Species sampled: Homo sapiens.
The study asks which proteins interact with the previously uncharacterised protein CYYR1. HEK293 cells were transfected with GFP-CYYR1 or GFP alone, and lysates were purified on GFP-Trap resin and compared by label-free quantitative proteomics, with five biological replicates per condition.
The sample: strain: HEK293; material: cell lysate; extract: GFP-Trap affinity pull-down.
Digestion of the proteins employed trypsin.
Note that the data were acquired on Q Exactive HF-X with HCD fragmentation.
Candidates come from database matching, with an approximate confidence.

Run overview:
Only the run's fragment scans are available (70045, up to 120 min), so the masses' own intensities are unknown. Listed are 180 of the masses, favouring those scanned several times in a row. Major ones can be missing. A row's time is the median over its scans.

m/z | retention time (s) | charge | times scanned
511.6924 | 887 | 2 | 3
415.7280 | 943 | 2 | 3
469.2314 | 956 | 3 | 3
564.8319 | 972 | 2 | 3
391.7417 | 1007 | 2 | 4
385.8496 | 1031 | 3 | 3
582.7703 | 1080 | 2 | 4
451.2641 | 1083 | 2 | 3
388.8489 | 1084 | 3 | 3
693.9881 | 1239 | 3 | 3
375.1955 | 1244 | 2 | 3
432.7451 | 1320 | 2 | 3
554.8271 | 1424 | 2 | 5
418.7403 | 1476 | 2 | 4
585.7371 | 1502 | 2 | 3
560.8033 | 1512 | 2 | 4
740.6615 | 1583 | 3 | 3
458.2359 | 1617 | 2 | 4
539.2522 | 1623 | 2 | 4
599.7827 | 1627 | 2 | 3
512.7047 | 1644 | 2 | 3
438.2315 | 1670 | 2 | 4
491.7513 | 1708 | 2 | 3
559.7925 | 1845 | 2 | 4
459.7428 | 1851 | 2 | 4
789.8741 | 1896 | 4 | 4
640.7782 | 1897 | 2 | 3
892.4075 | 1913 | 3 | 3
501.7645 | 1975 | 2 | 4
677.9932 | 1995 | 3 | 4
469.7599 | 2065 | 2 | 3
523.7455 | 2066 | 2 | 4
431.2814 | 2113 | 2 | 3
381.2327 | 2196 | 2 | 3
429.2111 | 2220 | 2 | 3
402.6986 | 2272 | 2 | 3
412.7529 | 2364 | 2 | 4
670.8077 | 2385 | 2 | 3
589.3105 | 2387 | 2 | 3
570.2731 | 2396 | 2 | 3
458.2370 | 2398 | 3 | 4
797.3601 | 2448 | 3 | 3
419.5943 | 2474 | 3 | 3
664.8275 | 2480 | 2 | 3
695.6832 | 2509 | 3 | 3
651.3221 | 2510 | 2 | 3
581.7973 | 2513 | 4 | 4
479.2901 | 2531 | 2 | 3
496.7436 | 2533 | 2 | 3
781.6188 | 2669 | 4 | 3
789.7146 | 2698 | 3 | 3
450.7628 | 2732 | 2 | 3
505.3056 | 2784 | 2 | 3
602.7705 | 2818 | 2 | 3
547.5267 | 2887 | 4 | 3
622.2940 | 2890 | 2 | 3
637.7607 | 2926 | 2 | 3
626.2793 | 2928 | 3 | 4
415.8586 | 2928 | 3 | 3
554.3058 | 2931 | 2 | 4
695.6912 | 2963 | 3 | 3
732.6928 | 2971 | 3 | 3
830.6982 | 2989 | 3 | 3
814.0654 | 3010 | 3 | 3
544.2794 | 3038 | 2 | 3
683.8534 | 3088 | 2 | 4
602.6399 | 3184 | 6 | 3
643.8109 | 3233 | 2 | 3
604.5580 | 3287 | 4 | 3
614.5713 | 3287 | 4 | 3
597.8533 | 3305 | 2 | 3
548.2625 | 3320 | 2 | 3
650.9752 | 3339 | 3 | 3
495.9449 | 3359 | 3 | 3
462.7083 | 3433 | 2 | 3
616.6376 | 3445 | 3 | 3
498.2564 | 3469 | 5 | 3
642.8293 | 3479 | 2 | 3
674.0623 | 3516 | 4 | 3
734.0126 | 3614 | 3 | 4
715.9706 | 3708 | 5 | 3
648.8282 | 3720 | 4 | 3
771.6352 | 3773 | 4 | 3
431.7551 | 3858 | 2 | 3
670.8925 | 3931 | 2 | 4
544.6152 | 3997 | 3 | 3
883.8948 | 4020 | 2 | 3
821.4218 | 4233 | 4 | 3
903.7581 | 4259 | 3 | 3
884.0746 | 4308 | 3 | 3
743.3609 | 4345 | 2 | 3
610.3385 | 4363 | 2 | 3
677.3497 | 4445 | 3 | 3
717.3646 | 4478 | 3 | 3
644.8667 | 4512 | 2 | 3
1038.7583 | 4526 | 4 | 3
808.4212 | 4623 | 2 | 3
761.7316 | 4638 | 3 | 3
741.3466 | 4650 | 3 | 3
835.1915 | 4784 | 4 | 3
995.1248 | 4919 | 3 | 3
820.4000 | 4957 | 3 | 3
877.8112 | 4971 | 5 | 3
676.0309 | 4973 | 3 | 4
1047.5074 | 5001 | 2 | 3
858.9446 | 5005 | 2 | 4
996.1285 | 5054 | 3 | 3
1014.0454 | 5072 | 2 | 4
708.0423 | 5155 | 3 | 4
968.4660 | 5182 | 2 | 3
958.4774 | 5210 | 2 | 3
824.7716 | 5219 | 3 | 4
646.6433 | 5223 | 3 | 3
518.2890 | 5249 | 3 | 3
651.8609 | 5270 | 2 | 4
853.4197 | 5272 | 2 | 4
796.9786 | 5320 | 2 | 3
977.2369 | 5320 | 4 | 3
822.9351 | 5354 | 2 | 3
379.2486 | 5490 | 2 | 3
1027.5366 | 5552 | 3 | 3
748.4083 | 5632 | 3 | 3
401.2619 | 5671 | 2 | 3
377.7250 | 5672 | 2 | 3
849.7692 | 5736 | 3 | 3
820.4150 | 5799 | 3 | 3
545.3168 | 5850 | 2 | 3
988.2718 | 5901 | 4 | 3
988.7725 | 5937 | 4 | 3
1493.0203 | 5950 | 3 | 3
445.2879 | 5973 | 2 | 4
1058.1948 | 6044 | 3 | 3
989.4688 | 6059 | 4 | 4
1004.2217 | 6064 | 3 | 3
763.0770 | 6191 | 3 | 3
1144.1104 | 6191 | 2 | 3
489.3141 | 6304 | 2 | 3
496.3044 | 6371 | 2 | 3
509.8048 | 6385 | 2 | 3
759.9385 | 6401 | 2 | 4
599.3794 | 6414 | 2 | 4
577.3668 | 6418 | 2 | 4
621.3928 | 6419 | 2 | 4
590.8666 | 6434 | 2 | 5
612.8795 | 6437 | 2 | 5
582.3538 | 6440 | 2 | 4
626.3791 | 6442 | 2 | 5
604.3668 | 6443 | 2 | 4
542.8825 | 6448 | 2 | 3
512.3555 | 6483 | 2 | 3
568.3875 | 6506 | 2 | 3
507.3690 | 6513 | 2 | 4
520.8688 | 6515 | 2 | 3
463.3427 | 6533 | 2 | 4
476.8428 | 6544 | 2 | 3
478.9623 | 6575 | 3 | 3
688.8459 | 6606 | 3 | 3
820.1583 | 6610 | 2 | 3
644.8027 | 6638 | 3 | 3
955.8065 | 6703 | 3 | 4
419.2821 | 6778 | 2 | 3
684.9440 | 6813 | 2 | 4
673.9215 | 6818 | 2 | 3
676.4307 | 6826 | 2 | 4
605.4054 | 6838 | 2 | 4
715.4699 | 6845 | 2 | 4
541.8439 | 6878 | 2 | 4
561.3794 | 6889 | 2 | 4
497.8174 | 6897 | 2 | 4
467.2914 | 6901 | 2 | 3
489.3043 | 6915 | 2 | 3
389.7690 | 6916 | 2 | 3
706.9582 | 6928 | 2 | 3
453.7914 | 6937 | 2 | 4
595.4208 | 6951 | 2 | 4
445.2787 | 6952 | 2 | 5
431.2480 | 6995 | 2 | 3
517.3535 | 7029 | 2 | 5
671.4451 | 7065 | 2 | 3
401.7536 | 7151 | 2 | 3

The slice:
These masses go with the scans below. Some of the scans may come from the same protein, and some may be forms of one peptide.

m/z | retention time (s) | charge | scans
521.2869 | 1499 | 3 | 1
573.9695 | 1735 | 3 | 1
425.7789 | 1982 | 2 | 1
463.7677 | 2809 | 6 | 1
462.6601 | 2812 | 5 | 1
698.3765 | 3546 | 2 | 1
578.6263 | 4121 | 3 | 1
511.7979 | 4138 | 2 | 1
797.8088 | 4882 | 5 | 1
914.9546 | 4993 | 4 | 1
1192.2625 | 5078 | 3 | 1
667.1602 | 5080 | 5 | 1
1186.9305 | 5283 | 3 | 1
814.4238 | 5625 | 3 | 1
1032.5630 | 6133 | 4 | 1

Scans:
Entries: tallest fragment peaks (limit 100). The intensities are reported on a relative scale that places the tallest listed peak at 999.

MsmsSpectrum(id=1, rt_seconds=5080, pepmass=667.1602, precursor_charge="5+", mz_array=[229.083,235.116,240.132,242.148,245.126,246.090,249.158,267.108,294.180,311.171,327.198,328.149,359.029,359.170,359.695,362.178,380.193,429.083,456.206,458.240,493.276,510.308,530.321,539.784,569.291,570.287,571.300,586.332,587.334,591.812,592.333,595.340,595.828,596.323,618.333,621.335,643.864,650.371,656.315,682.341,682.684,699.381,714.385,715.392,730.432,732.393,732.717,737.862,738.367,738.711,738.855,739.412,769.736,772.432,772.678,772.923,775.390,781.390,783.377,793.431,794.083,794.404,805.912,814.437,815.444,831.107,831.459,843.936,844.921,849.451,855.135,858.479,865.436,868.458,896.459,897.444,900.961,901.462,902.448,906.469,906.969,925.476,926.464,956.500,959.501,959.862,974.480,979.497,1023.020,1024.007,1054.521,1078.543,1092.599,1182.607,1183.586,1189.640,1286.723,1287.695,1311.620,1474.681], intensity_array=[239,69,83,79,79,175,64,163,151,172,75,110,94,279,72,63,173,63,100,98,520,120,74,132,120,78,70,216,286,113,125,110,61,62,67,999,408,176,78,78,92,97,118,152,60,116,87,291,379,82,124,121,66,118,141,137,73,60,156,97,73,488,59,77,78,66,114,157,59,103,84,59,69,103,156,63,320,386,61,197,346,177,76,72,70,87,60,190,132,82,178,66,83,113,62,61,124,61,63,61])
Peak identities:
530.321	y4
730.432	y6
1092.599	y9
595.340	y10^2
1286.723	y11
643.864	y11^2
769.736	y20^3
1189.640	y21^2
793.431	y21^3
246.090	b2
959.501	b19^2
682.684	b20^3
586.332	y10-H2O^2
699.381	y12-NH3^2
Match: MNPLGSGLALAISHASHFLQPPPHQSIIIER (0.90)
Looks chimeric with: HELLQPFNVLYEKEGEFVAQFK/4 at m/z 667.10, with b2 267.108, y2 294.180, b3 380.193, b4 493.276, b5 621.335, y6 739.412, y7 868.458, y8 925.476, b8 979.497, y9 1054.521, y10 1182.607

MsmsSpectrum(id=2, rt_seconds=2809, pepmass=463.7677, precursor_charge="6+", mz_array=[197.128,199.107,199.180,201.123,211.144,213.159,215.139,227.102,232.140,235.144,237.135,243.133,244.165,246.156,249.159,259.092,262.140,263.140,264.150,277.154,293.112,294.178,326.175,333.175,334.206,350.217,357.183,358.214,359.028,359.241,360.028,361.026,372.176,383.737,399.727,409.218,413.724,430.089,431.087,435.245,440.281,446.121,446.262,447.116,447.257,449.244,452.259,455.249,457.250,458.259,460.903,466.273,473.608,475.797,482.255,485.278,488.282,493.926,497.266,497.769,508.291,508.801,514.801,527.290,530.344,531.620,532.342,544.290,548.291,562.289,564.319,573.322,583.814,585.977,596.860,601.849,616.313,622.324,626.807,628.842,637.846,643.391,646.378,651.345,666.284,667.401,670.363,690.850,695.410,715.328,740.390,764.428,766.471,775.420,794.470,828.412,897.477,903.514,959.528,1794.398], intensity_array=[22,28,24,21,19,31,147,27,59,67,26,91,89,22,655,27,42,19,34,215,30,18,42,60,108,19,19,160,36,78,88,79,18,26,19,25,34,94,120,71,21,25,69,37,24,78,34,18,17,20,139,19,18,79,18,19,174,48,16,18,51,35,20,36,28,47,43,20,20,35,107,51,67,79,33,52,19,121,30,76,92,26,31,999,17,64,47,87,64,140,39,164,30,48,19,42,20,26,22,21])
Peak identities:
527.290	y5
264.150	y5^2
670.363	y12^2
458.259	b8^2
514.801	b9^2
Match: HRPGELKPLPTVLPSIHQLHPASPR (0.60)
Looks chimeric with: LEELKESILADK/3 at m/z 463.26, with b2 243.133, y2 262.140, y3 333.175, b3 372.176, y4 446.262, y6 646.378, y7 775.420, y8 903.514

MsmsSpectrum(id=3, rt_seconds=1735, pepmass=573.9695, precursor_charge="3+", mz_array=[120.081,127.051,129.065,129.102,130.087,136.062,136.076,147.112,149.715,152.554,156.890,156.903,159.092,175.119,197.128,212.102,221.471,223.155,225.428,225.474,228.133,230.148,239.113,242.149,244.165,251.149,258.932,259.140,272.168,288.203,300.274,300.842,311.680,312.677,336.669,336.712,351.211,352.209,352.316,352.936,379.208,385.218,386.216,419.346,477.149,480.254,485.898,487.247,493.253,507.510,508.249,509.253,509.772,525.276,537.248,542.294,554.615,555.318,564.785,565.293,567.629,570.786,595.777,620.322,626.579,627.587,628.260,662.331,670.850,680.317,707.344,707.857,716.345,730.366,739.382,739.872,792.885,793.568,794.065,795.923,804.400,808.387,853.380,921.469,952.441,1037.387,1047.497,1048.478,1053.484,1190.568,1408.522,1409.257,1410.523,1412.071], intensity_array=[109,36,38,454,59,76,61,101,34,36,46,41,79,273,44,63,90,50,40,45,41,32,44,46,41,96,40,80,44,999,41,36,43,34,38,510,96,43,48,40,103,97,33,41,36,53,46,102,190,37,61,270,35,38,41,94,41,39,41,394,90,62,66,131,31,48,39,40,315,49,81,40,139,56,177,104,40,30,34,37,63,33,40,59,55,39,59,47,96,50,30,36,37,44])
Peak identities:
175.119	y1
288.203	y2
336.712	y5^2
570.786	y9^2
620.322	y10^2
670.850	y11^2
739.382	y12^2
493.253	y12^3
795.923	y13^2
129.065	b2
242.149	b3
379.208	b4
480.254	b5
1047.497	b10
716.345	b13^2
385.218	y3-H2O
542.294	y4-NH3
662.331	y11-NH3^2
730.366	y12-H2O^2
707.344	b13-H2O^2
351.211	a4
567.629	prec-H2O^3
223.155	internal LH-CO
239.113	internal HT
251.149	internal LH
Match: GALHTVSHEDIRDIR as its M+1 isotope (0.99)

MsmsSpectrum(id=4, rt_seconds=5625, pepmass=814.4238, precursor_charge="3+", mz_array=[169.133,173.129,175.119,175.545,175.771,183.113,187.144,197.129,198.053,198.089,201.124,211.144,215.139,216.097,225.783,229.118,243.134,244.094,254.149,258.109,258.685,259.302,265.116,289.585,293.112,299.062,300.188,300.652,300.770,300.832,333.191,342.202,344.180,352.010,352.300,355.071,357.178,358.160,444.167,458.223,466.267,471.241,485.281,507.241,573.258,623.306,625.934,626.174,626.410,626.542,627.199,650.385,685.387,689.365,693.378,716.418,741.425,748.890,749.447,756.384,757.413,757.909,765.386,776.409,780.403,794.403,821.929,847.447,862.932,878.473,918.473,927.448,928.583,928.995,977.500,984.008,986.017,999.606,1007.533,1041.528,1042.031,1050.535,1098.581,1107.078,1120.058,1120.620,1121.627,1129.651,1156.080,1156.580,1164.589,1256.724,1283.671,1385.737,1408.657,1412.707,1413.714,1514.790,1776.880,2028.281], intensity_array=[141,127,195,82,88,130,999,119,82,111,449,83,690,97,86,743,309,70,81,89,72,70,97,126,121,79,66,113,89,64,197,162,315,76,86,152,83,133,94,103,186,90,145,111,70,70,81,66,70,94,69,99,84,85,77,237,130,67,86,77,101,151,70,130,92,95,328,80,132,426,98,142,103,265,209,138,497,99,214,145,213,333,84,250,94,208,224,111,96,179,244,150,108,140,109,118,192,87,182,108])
Peak identities:
333.191	y2
716.418	y5
999.606	y8
1385.737	y11
693.378	y11^2
757.413	y12^2
821.929	y13^2
878.473	y14^2
928.995	y15^2
986.017	y16^2
1050.535	y17^2
1107.078	y18^2
1164.589	y19^2
229.118	b2
342.202	b3
471.241	b4
748.890	y12-NH3^2
977.500	y16-NH3^2
1041.528	y17-H2O^2
1042.031	y17-NH3^2
1156.080	y19-NH3^2
201.124	a2
344.180	internal TLE
357.178	internal LEN
358.160	internal DLE
458.223	internal LENT
757.909	y12^2 13C
1156.580	y19-NH3^2 13C
Match: IDLENTLEQEQEALVNRLWK (0.99)

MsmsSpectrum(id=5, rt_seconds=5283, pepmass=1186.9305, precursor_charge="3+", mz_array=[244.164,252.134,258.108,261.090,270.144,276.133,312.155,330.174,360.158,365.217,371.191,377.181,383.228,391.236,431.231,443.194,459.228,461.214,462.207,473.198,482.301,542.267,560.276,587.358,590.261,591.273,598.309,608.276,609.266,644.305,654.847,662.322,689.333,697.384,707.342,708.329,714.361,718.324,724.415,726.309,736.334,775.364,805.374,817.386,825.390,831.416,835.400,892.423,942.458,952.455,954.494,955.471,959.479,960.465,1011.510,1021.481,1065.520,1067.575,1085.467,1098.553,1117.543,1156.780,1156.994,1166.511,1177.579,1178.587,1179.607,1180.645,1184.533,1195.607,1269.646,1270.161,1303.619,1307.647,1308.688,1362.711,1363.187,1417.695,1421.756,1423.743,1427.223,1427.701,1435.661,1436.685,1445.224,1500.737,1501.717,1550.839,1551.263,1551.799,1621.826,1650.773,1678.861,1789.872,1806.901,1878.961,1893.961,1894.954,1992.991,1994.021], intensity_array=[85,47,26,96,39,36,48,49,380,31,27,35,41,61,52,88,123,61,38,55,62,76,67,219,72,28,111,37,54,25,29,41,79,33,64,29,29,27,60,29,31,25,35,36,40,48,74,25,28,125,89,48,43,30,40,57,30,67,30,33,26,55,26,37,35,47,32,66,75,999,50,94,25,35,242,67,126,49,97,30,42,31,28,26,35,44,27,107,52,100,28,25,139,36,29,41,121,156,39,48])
Peak identities:
244.164	y2
391.236	y3
587.358	y5
724.415	y6
954.494	y8
1011.510	y9
1098.553	y10
1195.607	y11
598.309	y11^2
1308.688	y12
654.847	y12^2
1421.756	y13
1550.839	y14
1621.826	y15
1678.861	y16
1893.961	y18
1269.646	y24^2
1362.711	y26^2
360.158	b3
459.228	b4
560.276	b5
707.342	b6
835.400	b7
892.423	b8
1021.481	b9
1184.533	b10
1177.579	y11-H2O
1178.587	y11-NH3
831.416	y16-NH3^2
1179.607	y23-NH3^2
1417.695	y27-H2O^2
542.267	b5-H2O
689.333	b6-H2O
817.386	b7-H2O
1166.511	b10-H2O
1435.661	b13-H2O
431.231	a4
252.134	internal PAT-H2O
258.108	internal GAE
261.090	internal ME
270.144	internal PAT
276.133	internal FQ
371.191	internal GAEI
377.181	internal TFQ
383.228	internal PATL
1894.954	y18 13C
Match: VMEVTFQGEYPATLVSQGAEIIPSGTEHPVFPK (0.99)

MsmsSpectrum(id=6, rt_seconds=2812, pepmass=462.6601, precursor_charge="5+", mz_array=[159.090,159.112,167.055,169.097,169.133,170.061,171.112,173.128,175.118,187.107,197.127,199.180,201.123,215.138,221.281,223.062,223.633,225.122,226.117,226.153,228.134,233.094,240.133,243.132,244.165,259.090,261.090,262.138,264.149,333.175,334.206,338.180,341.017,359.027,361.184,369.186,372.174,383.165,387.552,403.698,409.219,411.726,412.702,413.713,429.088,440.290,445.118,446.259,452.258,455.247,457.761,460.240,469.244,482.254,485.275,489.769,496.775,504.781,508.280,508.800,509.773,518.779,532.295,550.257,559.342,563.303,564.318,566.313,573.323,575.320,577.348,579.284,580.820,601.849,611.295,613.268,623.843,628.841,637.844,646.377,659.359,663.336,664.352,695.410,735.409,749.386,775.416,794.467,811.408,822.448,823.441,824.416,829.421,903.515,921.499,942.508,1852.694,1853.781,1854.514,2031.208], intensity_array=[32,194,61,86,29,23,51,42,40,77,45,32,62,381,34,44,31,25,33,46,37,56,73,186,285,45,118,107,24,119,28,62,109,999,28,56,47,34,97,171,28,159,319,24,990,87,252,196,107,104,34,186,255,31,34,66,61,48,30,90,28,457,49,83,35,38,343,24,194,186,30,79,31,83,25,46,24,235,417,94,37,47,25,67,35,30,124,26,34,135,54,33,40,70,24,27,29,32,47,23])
Peak identities:
244.165	y2
440.290	y4
577.348	y5
735.409	y7
822.448	y8
411.726	y8^2
921.499	y9
496.775	y10^2
532.295	y11^2
580.820	y12^2
387.552	y12^3
369.186	b6^2
824.416	b7
412.702	b7^2
469.244	b8^2
518.779	b9^2
575.320	b10^2
623.843	b11^2
659.359	b12^2
226.153	y2-H2O
903.515	y9-H2O
452.258	y9-H2O^2
383.165	b3-NH3
403.698	b7-H2O^2
460.240	b8-H2O^2
509.773	b9-H2O^2
566.313	b10-H2O^2
240.133	internal PAA
338.180	internal ISH
Match: QRDISHSIVLPAAVSSAHPVPK (0.99)
Looks chimeric with: LEELKESILADK/3 at m/z 463.26, with b2 243.132, y2 262.138, y3 333.175, b3 372.174, y4 446.259, y5 559.342, y6 646.377, y7 775.416, b7 829.421, b8 942.508

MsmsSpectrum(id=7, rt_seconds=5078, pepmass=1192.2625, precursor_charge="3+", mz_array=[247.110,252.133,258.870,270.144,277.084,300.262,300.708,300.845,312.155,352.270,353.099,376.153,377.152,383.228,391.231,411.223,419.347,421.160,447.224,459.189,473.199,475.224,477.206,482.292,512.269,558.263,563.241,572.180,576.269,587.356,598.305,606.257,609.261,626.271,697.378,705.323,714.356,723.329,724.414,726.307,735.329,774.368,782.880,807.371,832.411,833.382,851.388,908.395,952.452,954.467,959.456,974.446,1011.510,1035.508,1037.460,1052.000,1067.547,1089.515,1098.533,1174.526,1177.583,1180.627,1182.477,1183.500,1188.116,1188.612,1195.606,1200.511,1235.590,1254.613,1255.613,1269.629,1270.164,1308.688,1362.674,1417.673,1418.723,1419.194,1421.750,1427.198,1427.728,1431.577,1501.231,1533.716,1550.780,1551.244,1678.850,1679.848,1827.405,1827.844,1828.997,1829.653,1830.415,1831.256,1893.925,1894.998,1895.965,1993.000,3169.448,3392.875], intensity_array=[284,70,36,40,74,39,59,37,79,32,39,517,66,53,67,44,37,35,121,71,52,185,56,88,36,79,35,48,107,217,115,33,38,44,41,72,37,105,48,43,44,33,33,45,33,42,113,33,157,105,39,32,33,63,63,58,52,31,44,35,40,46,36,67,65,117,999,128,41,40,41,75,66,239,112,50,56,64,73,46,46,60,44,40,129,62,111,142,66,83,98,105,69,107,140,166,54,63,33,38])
Relative to scan 5, the neutral mass is about 16.00 Da heavier. Shared peaks include scan 5's y9, y10, y11, y11^2, y12, y13, y16 and y18. Shifted by that mass: that scan's b3 to 376.153, b4 to 475.224, b5 to 576.269, b6 to 723.329, b7 to 851.388.
Peak identities:
391.231	y3
587.356	y5
724.414	y6
1011.510	y9
1098.533	y10
1195.606	y11
598.305	y11^2
1308.688	y12
1421.750	y13
1678.850	y16
1893.925	y18
1993.000	y19
1188.116	y23^2
1362.674	y26^2
1550.780	y29^2
247.110	b2
376.153	b3
475.224	b4
576.269	b5
723.329	b6
851.388	b7
908.395	b8
1037.460	b9
1200.511	b10
1177.583	y11-H2O
312.155	b3-CH4SO
411.223	b4-CH4SO
512.269	b5-CH4SO
558.263	b5-H2O
705.323	b6-H2O
833.382	b7-H2O
1183.500	b10-NH3
447.224	a4
252.133	internal PAT-H2O
270.144	internal PAT
277.084	internal M[+15.9949]E
383.228	internal PATL
482.292	internal PATLV
609.261	internal PSGTEH
1188.612	y23^2 13C
1679.848	y16 13C
Match: VM[+15.9949]EVTFQGEYPATLVSQGAEIIPSGTEHPVFPK (0.99)

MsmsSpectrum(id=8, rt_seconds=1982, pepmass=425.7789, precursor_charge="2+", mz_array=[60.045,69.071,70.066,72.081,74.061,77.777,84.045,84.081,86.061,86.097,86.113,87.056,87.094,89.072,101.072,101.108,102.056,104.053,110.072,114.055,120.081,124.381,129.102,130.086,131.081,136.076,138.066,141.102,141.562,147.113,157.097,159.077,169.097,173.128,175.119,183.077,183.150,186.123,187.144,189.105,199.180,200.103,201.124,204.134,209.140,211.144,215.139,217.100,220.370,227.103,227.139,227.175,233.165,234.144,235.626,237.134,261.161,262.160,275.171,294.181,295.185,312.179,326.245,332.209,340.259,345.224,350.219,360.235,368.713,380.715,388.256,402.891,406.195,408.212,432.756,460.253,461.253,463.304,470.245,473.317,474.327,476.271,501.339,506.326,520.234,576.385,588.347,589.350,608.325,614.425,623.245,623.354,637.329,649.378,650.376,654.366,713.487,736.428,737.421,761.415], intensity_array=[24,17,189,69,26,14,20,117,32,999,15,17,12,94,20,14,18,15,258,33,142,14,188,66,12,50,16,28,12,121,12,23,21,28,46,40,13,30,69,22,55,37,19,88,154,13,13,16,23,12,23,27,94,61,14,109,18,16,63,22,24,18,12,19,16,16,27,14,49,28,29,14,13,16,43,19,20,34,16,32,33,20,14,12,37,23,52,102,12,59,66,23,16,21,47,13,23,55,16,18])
Peak identities:
147.113	y1
204.134	y2
275.171	y3
388.256	y4
501.339	y5
614.425	y6
713.487	y7
237.134	b2
350.219	b3
463.304	b4
576.385	b5
129.102	y1-H2O
130.086	y1-NH3
186.123	y2-H2O
332.209	b3-H2O
209.140	a2
199.180	internal LL-CO
227.175	internal LL
326.245	internal VLL
340.259	internal LLL
72.081	V immonium
84.081	K-NH3 immonium
86.097	L/I immonium
101.108	K immonium
110.072	H immonium
Match: HVLLLAGK (0.99)

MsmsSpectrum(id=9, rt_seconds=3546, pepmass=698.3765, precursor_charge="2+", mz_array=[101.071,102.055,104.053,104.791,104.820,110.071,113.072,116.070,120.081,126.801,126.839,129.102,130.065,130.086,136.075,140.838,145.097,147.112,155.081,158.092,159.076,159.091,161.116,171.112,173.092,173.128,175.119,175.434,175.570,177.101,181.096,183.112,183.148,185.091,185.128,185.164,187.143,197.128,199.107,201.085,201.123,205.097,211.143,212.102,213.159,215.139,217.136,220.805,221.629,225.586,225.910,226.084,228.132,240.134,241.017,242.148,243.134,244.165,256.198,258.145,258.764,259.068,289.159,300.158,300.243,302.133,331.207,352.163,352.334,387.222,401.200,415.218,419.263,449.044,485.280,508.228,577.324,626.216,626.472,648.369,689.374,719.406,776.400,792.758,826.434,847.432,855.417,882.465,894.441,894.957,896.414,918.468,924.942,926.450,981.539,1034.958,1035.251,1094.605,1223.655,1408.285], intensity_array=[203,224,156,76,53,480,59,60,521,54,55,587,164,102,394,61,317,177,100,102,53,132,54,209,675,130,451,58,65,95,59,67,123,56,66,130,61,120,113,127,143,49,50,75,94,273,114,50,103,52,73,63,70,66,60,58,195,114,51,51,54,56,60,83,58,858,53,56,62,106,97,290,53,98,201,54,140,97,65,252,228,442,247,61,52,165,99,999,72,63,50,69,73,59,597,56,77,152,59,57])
Peak identities:
175.119	y1
577.324	y5
648.369	y6
719.406	y7
882.465	y8
981.539	y9
1094.605	y10
1223.655	y11
173.092	b2
302.133	b3
415.218	b4
158.092	y1-NH3
155.081	b2-H2O
145.097	a2
387.222	a4
689.374	prec-H2O^2
173.128	internal SL-CO
183.112	internal SL-H2O
185.164	internal IV-CO
201.085	internal AE
201.123	internal SL
213.159	internal IV
215.139	internal EI-CO
243.134	internal EI
102.055	E immonium
136.075	Y immonium
Match: TAEIVYAATTSLR (0.99)

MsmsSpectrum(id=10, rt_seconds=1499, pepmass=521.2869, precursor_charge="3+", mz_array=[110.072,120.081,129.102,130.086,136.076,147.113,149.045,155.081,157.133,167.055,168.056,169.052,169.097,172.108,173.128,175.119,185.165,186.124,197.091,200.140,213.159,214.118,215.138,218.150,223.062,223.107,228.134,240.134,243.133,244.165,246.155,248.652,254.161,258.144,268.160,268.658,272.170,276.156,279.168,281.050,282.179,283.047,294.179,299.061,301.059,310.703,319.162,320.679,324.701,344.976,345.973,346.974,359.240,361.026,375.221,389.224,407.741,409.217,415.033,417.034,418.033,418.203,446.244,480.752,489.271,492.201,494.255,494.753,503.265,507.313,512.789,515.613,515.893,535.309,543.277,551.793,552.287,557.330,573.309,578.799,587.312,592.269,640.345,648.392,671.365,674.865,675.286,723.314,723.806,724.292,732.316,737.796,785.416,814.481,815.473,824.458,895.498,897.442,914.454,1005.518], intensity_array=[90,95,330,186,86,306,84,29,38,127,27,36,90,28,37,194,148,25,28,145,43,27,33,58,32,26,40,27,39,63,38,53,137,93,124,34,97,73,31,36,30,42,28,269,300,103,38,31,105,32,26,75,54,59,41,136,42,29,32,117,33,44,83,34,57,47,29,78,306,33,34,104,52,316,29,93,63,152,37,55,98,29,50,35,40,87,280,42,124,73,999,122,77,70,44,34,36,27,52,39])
Peak identities:
147.113	y1
276.156	y2
557.330	y5
279.168	y5^2
671.365	y6
785.416	y7
914.454	y8
535.309	b5
268.160	b5^2
648.392	b6
324.701	b6^2
389.224	b7^2
446.244	b8^2
1005.518	b9
503.265	b9^2
551.793	b10^2
587.312	b11^2
129.102	y1-H2O
130.086	y1-NH3
258.144	y2-H2O
897.442	y8-NH3
494.255	b9-H2O^2
494.753	b9-NH3^2
543.277	b10-NH3^2
578.799	b11-NH3^2
157.133	a2
507.313	a5
515.613	prec-NH3^3
282.179	internal PAL
110.072	H immonium
Match: AIRGHLENNPALEK (0.99)

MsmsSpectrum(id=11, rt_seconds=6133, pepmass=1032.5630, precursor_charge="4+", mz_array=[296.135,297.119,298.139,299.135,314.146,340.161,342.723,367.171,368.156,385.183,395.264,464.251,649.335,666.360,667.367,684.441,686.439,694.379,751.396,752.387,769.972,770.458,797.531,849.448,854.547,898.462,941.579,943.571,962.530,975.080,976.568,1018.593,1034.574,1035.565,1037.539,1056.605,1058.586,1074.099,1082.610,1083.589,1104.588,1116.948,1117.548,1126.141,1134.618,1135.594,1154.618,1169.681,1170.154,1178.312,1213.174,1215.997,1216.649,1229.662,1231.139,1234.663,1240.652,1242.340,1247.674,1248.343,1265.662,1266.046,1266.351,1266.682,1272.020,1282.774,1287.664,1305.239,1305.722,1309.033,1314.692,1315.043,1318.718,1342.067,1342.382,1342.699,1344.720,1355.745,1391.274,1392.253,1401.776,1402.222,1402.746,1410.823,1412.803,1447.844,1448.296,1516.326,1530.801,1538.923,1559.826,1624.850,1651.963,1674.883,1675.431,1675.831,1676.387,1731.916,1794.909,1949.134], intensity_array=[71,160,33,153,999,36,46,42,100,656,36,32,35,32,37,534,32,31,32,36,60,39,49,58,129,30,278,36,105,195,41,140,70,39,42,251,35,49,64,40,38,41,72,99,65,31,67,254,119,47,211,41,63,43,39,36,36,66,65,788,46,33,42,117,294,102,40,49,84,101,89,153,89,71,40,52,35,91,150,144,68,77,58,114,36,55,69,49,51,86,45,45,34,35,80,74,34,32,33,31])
Peak identities:
684.441	y6
342.723	y6^2
797.531	y7
854.547	y8
941.579	y9
1056.605	y10
1169.681	y11
1282.774	y12
1410.823	y13
1538.923	y14
769.972	y14^2
1949.134	y18
975.080	y18^2
1018.593	y19^2
1082.610	y20^2
1126.141	y21^2
1213.174	y23^2
1305.239	y25^2
1355.745	y26^2
1391.274	y27^2
1516.326	y29^2
1674.883	y32^2
1116.948	y32^3
1154.618	y33^3
1178.312	y34^3
1215.997	y35^3
1248.343	y36^3
1272.020	y37^3
314.146	b3
385.183	b4
666.360	b7
1247.674	b37^3
1074.099	y20-NH3^2
296.135	b3-H2O
297.119	b3-NH3
367.171	b4-H2O
368.156	b4-NH3
649.335	b7-NH3
751.396	b15-NH3^2
1037.539	b21-H2O^2
298.139	internal PEA
395.264	internal PLAL
Match: NAQAPLALTESHLATLASSSQSPEAIKQLLDSGLPSLLVR (0.99)

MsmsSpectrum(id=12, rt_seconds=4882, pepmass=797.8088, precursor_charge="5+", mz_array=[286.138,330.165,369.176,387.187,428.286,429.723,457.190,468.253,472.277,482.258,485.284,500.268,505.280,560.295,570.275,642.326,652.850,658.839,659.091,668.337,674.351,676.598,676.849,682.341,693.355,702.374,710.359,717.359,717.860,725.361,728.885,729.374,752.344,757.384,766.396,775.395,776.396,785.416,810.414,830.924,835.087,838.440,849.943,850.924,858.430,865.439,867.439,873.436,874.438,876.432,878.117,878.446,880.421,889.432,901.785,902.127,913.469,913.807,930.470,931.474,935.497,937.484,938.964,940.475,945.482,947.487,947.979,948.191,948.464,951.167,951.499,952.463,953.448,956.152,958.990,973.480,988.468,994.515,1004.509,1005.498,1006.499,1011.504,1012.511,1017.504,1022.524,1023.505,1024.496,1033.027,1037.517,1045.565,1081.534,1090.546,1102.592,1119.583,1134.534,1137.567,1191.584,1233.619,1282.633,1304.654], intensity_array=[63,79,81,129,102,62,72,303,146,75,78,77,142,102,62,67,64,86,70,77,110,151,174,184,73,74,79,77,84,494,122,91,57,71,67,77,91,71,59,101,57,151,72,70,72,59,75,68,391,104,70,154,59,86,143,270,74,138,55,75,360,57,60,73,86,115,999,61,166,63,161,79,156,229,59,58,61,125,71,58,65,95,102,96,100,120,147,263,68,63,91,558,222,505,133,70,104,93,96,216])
Peak identities:
505.280	y5
668.337	y6
725.361	y7
838.440	y8
935.497	y9
468.253	y9^2
1022.524	y10
1119.583	y11
560.295	y11^2
1282.633	y12
913.469	y25^3
951.167	y26^3
428.286	b4
674.351	b6
775.395	b7
1005.498	b9
1134.534	b10
717.359	b13^2
878.117	b23^3
901.785	b24^3
956.152	b25^3
1017.504	b27^3
1004.509	y10-H2O
757.384	b7-H2O
858.430	b8-H2O
429.723	b8-H2O^2
988.468	b9-NH3
717.860	b13^2 13C
878.446	b23^3 13C
902.127	b24^3 13C
913.807	y25^3 13C
951.499	y26^3 13C
1006.499	b9 13C
Match: SLKVDMTTEEIDALVHREIISHNAYPSPLGYGGFPK (0.90)

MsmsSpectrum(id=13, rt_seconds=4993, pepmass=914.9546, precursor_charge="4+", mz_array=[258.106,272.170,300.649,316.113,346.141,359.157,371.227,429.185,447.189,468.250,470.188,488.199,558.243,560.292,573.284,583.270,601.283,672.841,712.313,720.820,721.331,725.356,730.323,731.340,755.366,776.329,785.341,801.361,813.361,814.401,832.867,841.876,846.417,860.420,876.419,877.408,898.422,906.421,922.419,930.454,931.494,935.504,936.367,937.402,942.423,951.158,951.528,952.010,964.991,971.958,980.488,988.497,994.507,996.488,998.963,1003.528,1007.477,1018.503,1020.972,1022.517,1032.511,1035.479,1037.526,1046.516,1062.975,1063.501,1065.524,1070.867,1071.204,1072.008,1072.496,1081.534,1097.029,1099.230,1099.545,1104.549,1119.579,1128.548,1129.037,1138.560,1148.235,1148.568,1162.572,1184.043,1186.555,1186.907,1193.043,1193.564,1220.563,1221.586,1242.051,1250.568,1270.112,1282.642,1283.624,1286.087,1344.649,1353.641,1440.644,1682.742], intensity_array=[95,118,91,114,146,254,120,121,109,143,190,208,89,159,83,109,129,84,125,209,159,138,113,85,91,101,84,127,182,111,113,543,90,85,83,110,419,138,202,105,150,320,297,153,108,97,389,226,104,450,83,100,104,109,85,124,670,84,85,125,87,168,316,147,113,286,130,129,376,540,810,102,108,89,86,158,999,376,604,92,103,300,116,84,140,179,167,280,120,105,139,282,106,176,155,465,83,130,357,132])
Compared with scan 12, this peptide measures about 328.22 Da lighter. The peaks in common include scan 12's y7, y9, y9^2, y10, y11, y11^2, y12 and y26^3. Shifted by that mass: scan 12's b6 to 346.141 (b3 here).
Peak identities:
725.356	y7
935.504	y9
468.250	y9^2
1022.517	y10
1119.579	y11
560.292	y11^2
1282.642	y12
846.417	y16^2
951.158	y26^3
1070.867	y29^3
1104.549	y30^3
1148.235	y31^3
1186.555	y32^3
346.141	b3
447.189	b4
1138.560	b31^3
429.185	b4-H2O
1018.503	b18-NH3^2
1071.204	y29^3 13C
1148.568	y31^3 13C
Match: VDMTTEEIDALVHREIISHNAYPSPLGYGGFPK (0.90)
Looks chimeric with: TAADELEAFLGGGAPGGRHPGGGDYEEL/3 at m/z 915.09, with b4 359.157, b5 488.199, b6 601.283, b7 730.323, b8 801.361, y14 1440.644, y18 1682.742

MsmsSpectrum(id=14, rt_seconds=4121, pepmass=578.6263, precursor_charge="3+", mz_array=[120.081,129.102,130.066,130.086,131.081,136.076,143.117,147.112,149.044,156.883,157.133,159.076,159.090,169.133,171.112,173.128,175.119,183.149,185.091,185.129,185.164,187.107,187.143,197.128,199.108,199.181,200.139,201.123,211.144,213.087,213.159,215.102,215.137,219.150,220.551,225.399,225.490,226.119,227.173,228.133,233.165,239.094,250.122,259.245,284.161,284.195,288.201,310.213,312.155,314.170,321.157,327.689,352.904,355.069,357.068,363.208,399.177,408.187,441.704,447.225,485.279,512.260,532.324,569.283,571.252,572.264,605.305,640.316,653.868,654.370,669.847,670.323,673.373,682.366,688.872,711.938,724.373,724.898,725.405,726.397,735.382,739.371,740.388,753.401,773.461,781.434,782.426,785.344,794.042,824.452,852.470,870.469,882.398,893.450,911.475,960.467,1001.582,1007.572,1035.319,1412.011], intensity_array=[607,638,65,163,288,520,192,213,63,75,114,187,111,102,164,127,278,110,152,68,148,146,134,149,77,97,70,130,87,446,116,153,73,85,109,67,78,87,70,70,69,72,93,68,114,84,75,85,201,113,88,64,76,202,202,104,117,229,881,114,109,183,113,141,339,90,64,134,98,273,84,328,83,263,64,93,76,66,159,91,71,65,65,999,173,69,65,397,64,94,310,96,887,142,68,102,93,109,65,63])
Peak identities:
147.112	y1
250.122	y2
321.157	y3
408.187	y4
571.252	y5
670.323	y6
785.344	y7
882.398	y8
441.704	y8^2
399.177	b4
512.260	b5
569.283	b6
682.366	b7
753.401	b8
852.470	b9
129.102	y1-H2O
130.086	y1-NH3
735.382	b8-H2O
654.370	a7
725.405	a8
131.081	internal SA-CO
143.117	internal IG-CO
157.133	internal IA-CO
159.076	internal SA
169.133	internal VP-CO
171.112	internal IG
185.091	internal PD-CO
185.129	internal IA
187.107	internal DV-CO
197.128	internal VP
213.087	internal PD
215.102	internal DV
284.195	internal IGI
312.155	internal VPD
120.081	F immonium
136.076	Y immonium
Match: GFGHIGIAVPDVYSACK (0.99)

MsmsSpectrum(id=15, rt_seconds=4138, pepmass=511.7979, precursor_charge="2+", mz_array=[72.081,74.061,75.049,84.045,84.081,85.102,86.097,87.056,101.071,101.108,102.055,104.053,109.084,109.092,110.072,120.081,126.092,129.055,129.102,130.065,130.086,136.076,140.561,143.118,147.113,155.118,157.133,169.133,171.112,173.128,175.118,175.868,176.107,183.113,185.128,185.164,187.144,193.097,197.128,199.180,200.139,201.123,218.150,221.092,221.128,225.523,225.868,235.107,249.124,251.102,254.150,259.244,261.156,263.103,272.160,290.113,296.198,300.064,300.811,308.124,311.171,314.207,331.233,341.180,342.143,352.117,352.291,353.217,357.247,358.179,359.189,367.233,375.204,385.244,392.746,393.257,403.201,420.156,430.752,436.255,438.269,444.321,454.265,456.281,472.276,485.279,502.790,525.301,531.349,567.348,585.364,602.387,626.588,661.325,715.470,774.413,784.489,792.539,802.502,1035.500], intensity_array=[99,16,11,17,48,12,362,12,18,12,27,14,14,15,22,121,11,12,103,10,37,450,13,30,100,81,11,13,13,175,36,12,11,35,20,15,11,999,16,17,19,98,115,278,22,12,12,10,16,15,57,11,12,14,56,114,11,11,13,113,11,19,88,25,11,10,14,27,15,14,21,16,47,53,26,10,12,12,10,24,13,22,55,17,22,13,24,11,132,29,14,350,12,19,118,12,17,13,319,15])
Peak identities:
147.113	y1
218.150	y2
331.233	y3
444.321	y4
531.349	y5
602.387	y6
715.470	y7
802.502	y8
221.092	b2
308.124	b3
129.102	y1-H2O
130.086	y1-NH3
200.139	y2-H2O
201.123	y2-NH3
314.207	y3-NH3
585.364	y6-NH3
784.489	y8-H2O
392.746	y8-H2O^2
290.113	b3-H2O
403.201	b4-H2O
193.097	a2
502.790	prec-H2O^2
157.133	internal LA-CO
185.128	internal LA
251.102	internal YS
254.150	internal SLA-H2O
272.160	internal SLA
359.189	internal SLAS
385.244	internal LASL
84.081	K-NH3 immonium
86.097	L/I immonium
101.108	K immonium
136.076	Y immonium
Match: GYSLASLLAK (0.99)

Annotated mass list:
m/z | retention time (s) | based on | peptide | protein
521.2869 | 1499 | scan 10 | AIRGHLENNPALEK | RPLP0 (or a close relative)
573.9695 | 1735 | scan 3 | GALHTVSHEDIRDIR as its M+1 isotope | PPFIA1
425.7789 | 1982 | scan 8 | HVLLLAGK | METAP1D
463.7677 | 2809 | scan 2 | HRPGELKPLPTVLPSIHQLHPASPR (uncertain) | HAUS5, if the peptide is right
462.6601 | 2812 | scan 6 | QRDISHSIVLPAAVSSAHPVPK | METAP1D
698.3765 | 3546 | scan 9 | TAEIVYAATTSLR | BIRC6
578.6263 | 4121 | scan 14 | GFGHIGIAVPDVYSACK | GLO1
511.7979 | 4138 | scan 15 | GYSLASLLAK | BIRC6
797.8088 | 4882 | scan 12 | SLKVDMTTEEIDALVHREIISHNAYPSPLGYGGFPK | METAP1D
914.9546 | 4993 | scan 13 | VDMTTEEIDALVHREIISHNAYPSPLGYGGFPK | METAP1D
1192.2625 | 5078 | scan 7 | VM[+15.9949]EVTFQGEYPATLVSQGAEIIPSGTEHPVFPK | NUFIP2
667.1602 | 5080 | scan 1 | MNPLGSGLALAISHASHFLQPPPHQSIIIER | BIRC6
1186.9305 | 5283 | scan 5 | VMEVTFQGEYPATLVSQGAEIIPSGTEHPVFPK | NUFIP2
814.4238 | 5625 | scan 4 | IDLENTLEQEQEALVNRLWK | CCDC6
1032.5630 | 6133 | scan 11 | NAQAPLALTESHLATLASSSQSPEAIKQLLDSGLPSLLVR | BIRC6

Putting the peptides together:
- Scans 1, 9, 11 and 15: 4 peptides of Dual E2 ubiquitin-conjugating enzyme/E3 ubiquitin-protein ligase BIRC6 (BIRC6, Q9NR09). These scans cover residues 1256-1265, 1752-1782, 3598-3637 and 4484-4496 of its 4857 residues.
- Scans 6, 8, 12 and 13: 4 peptides of Methionine aminopeptidase 1D, mitochondrial (METAP1D, Q6UB28). These scans cover residues 45-66 and 106-149 of its 335 residues.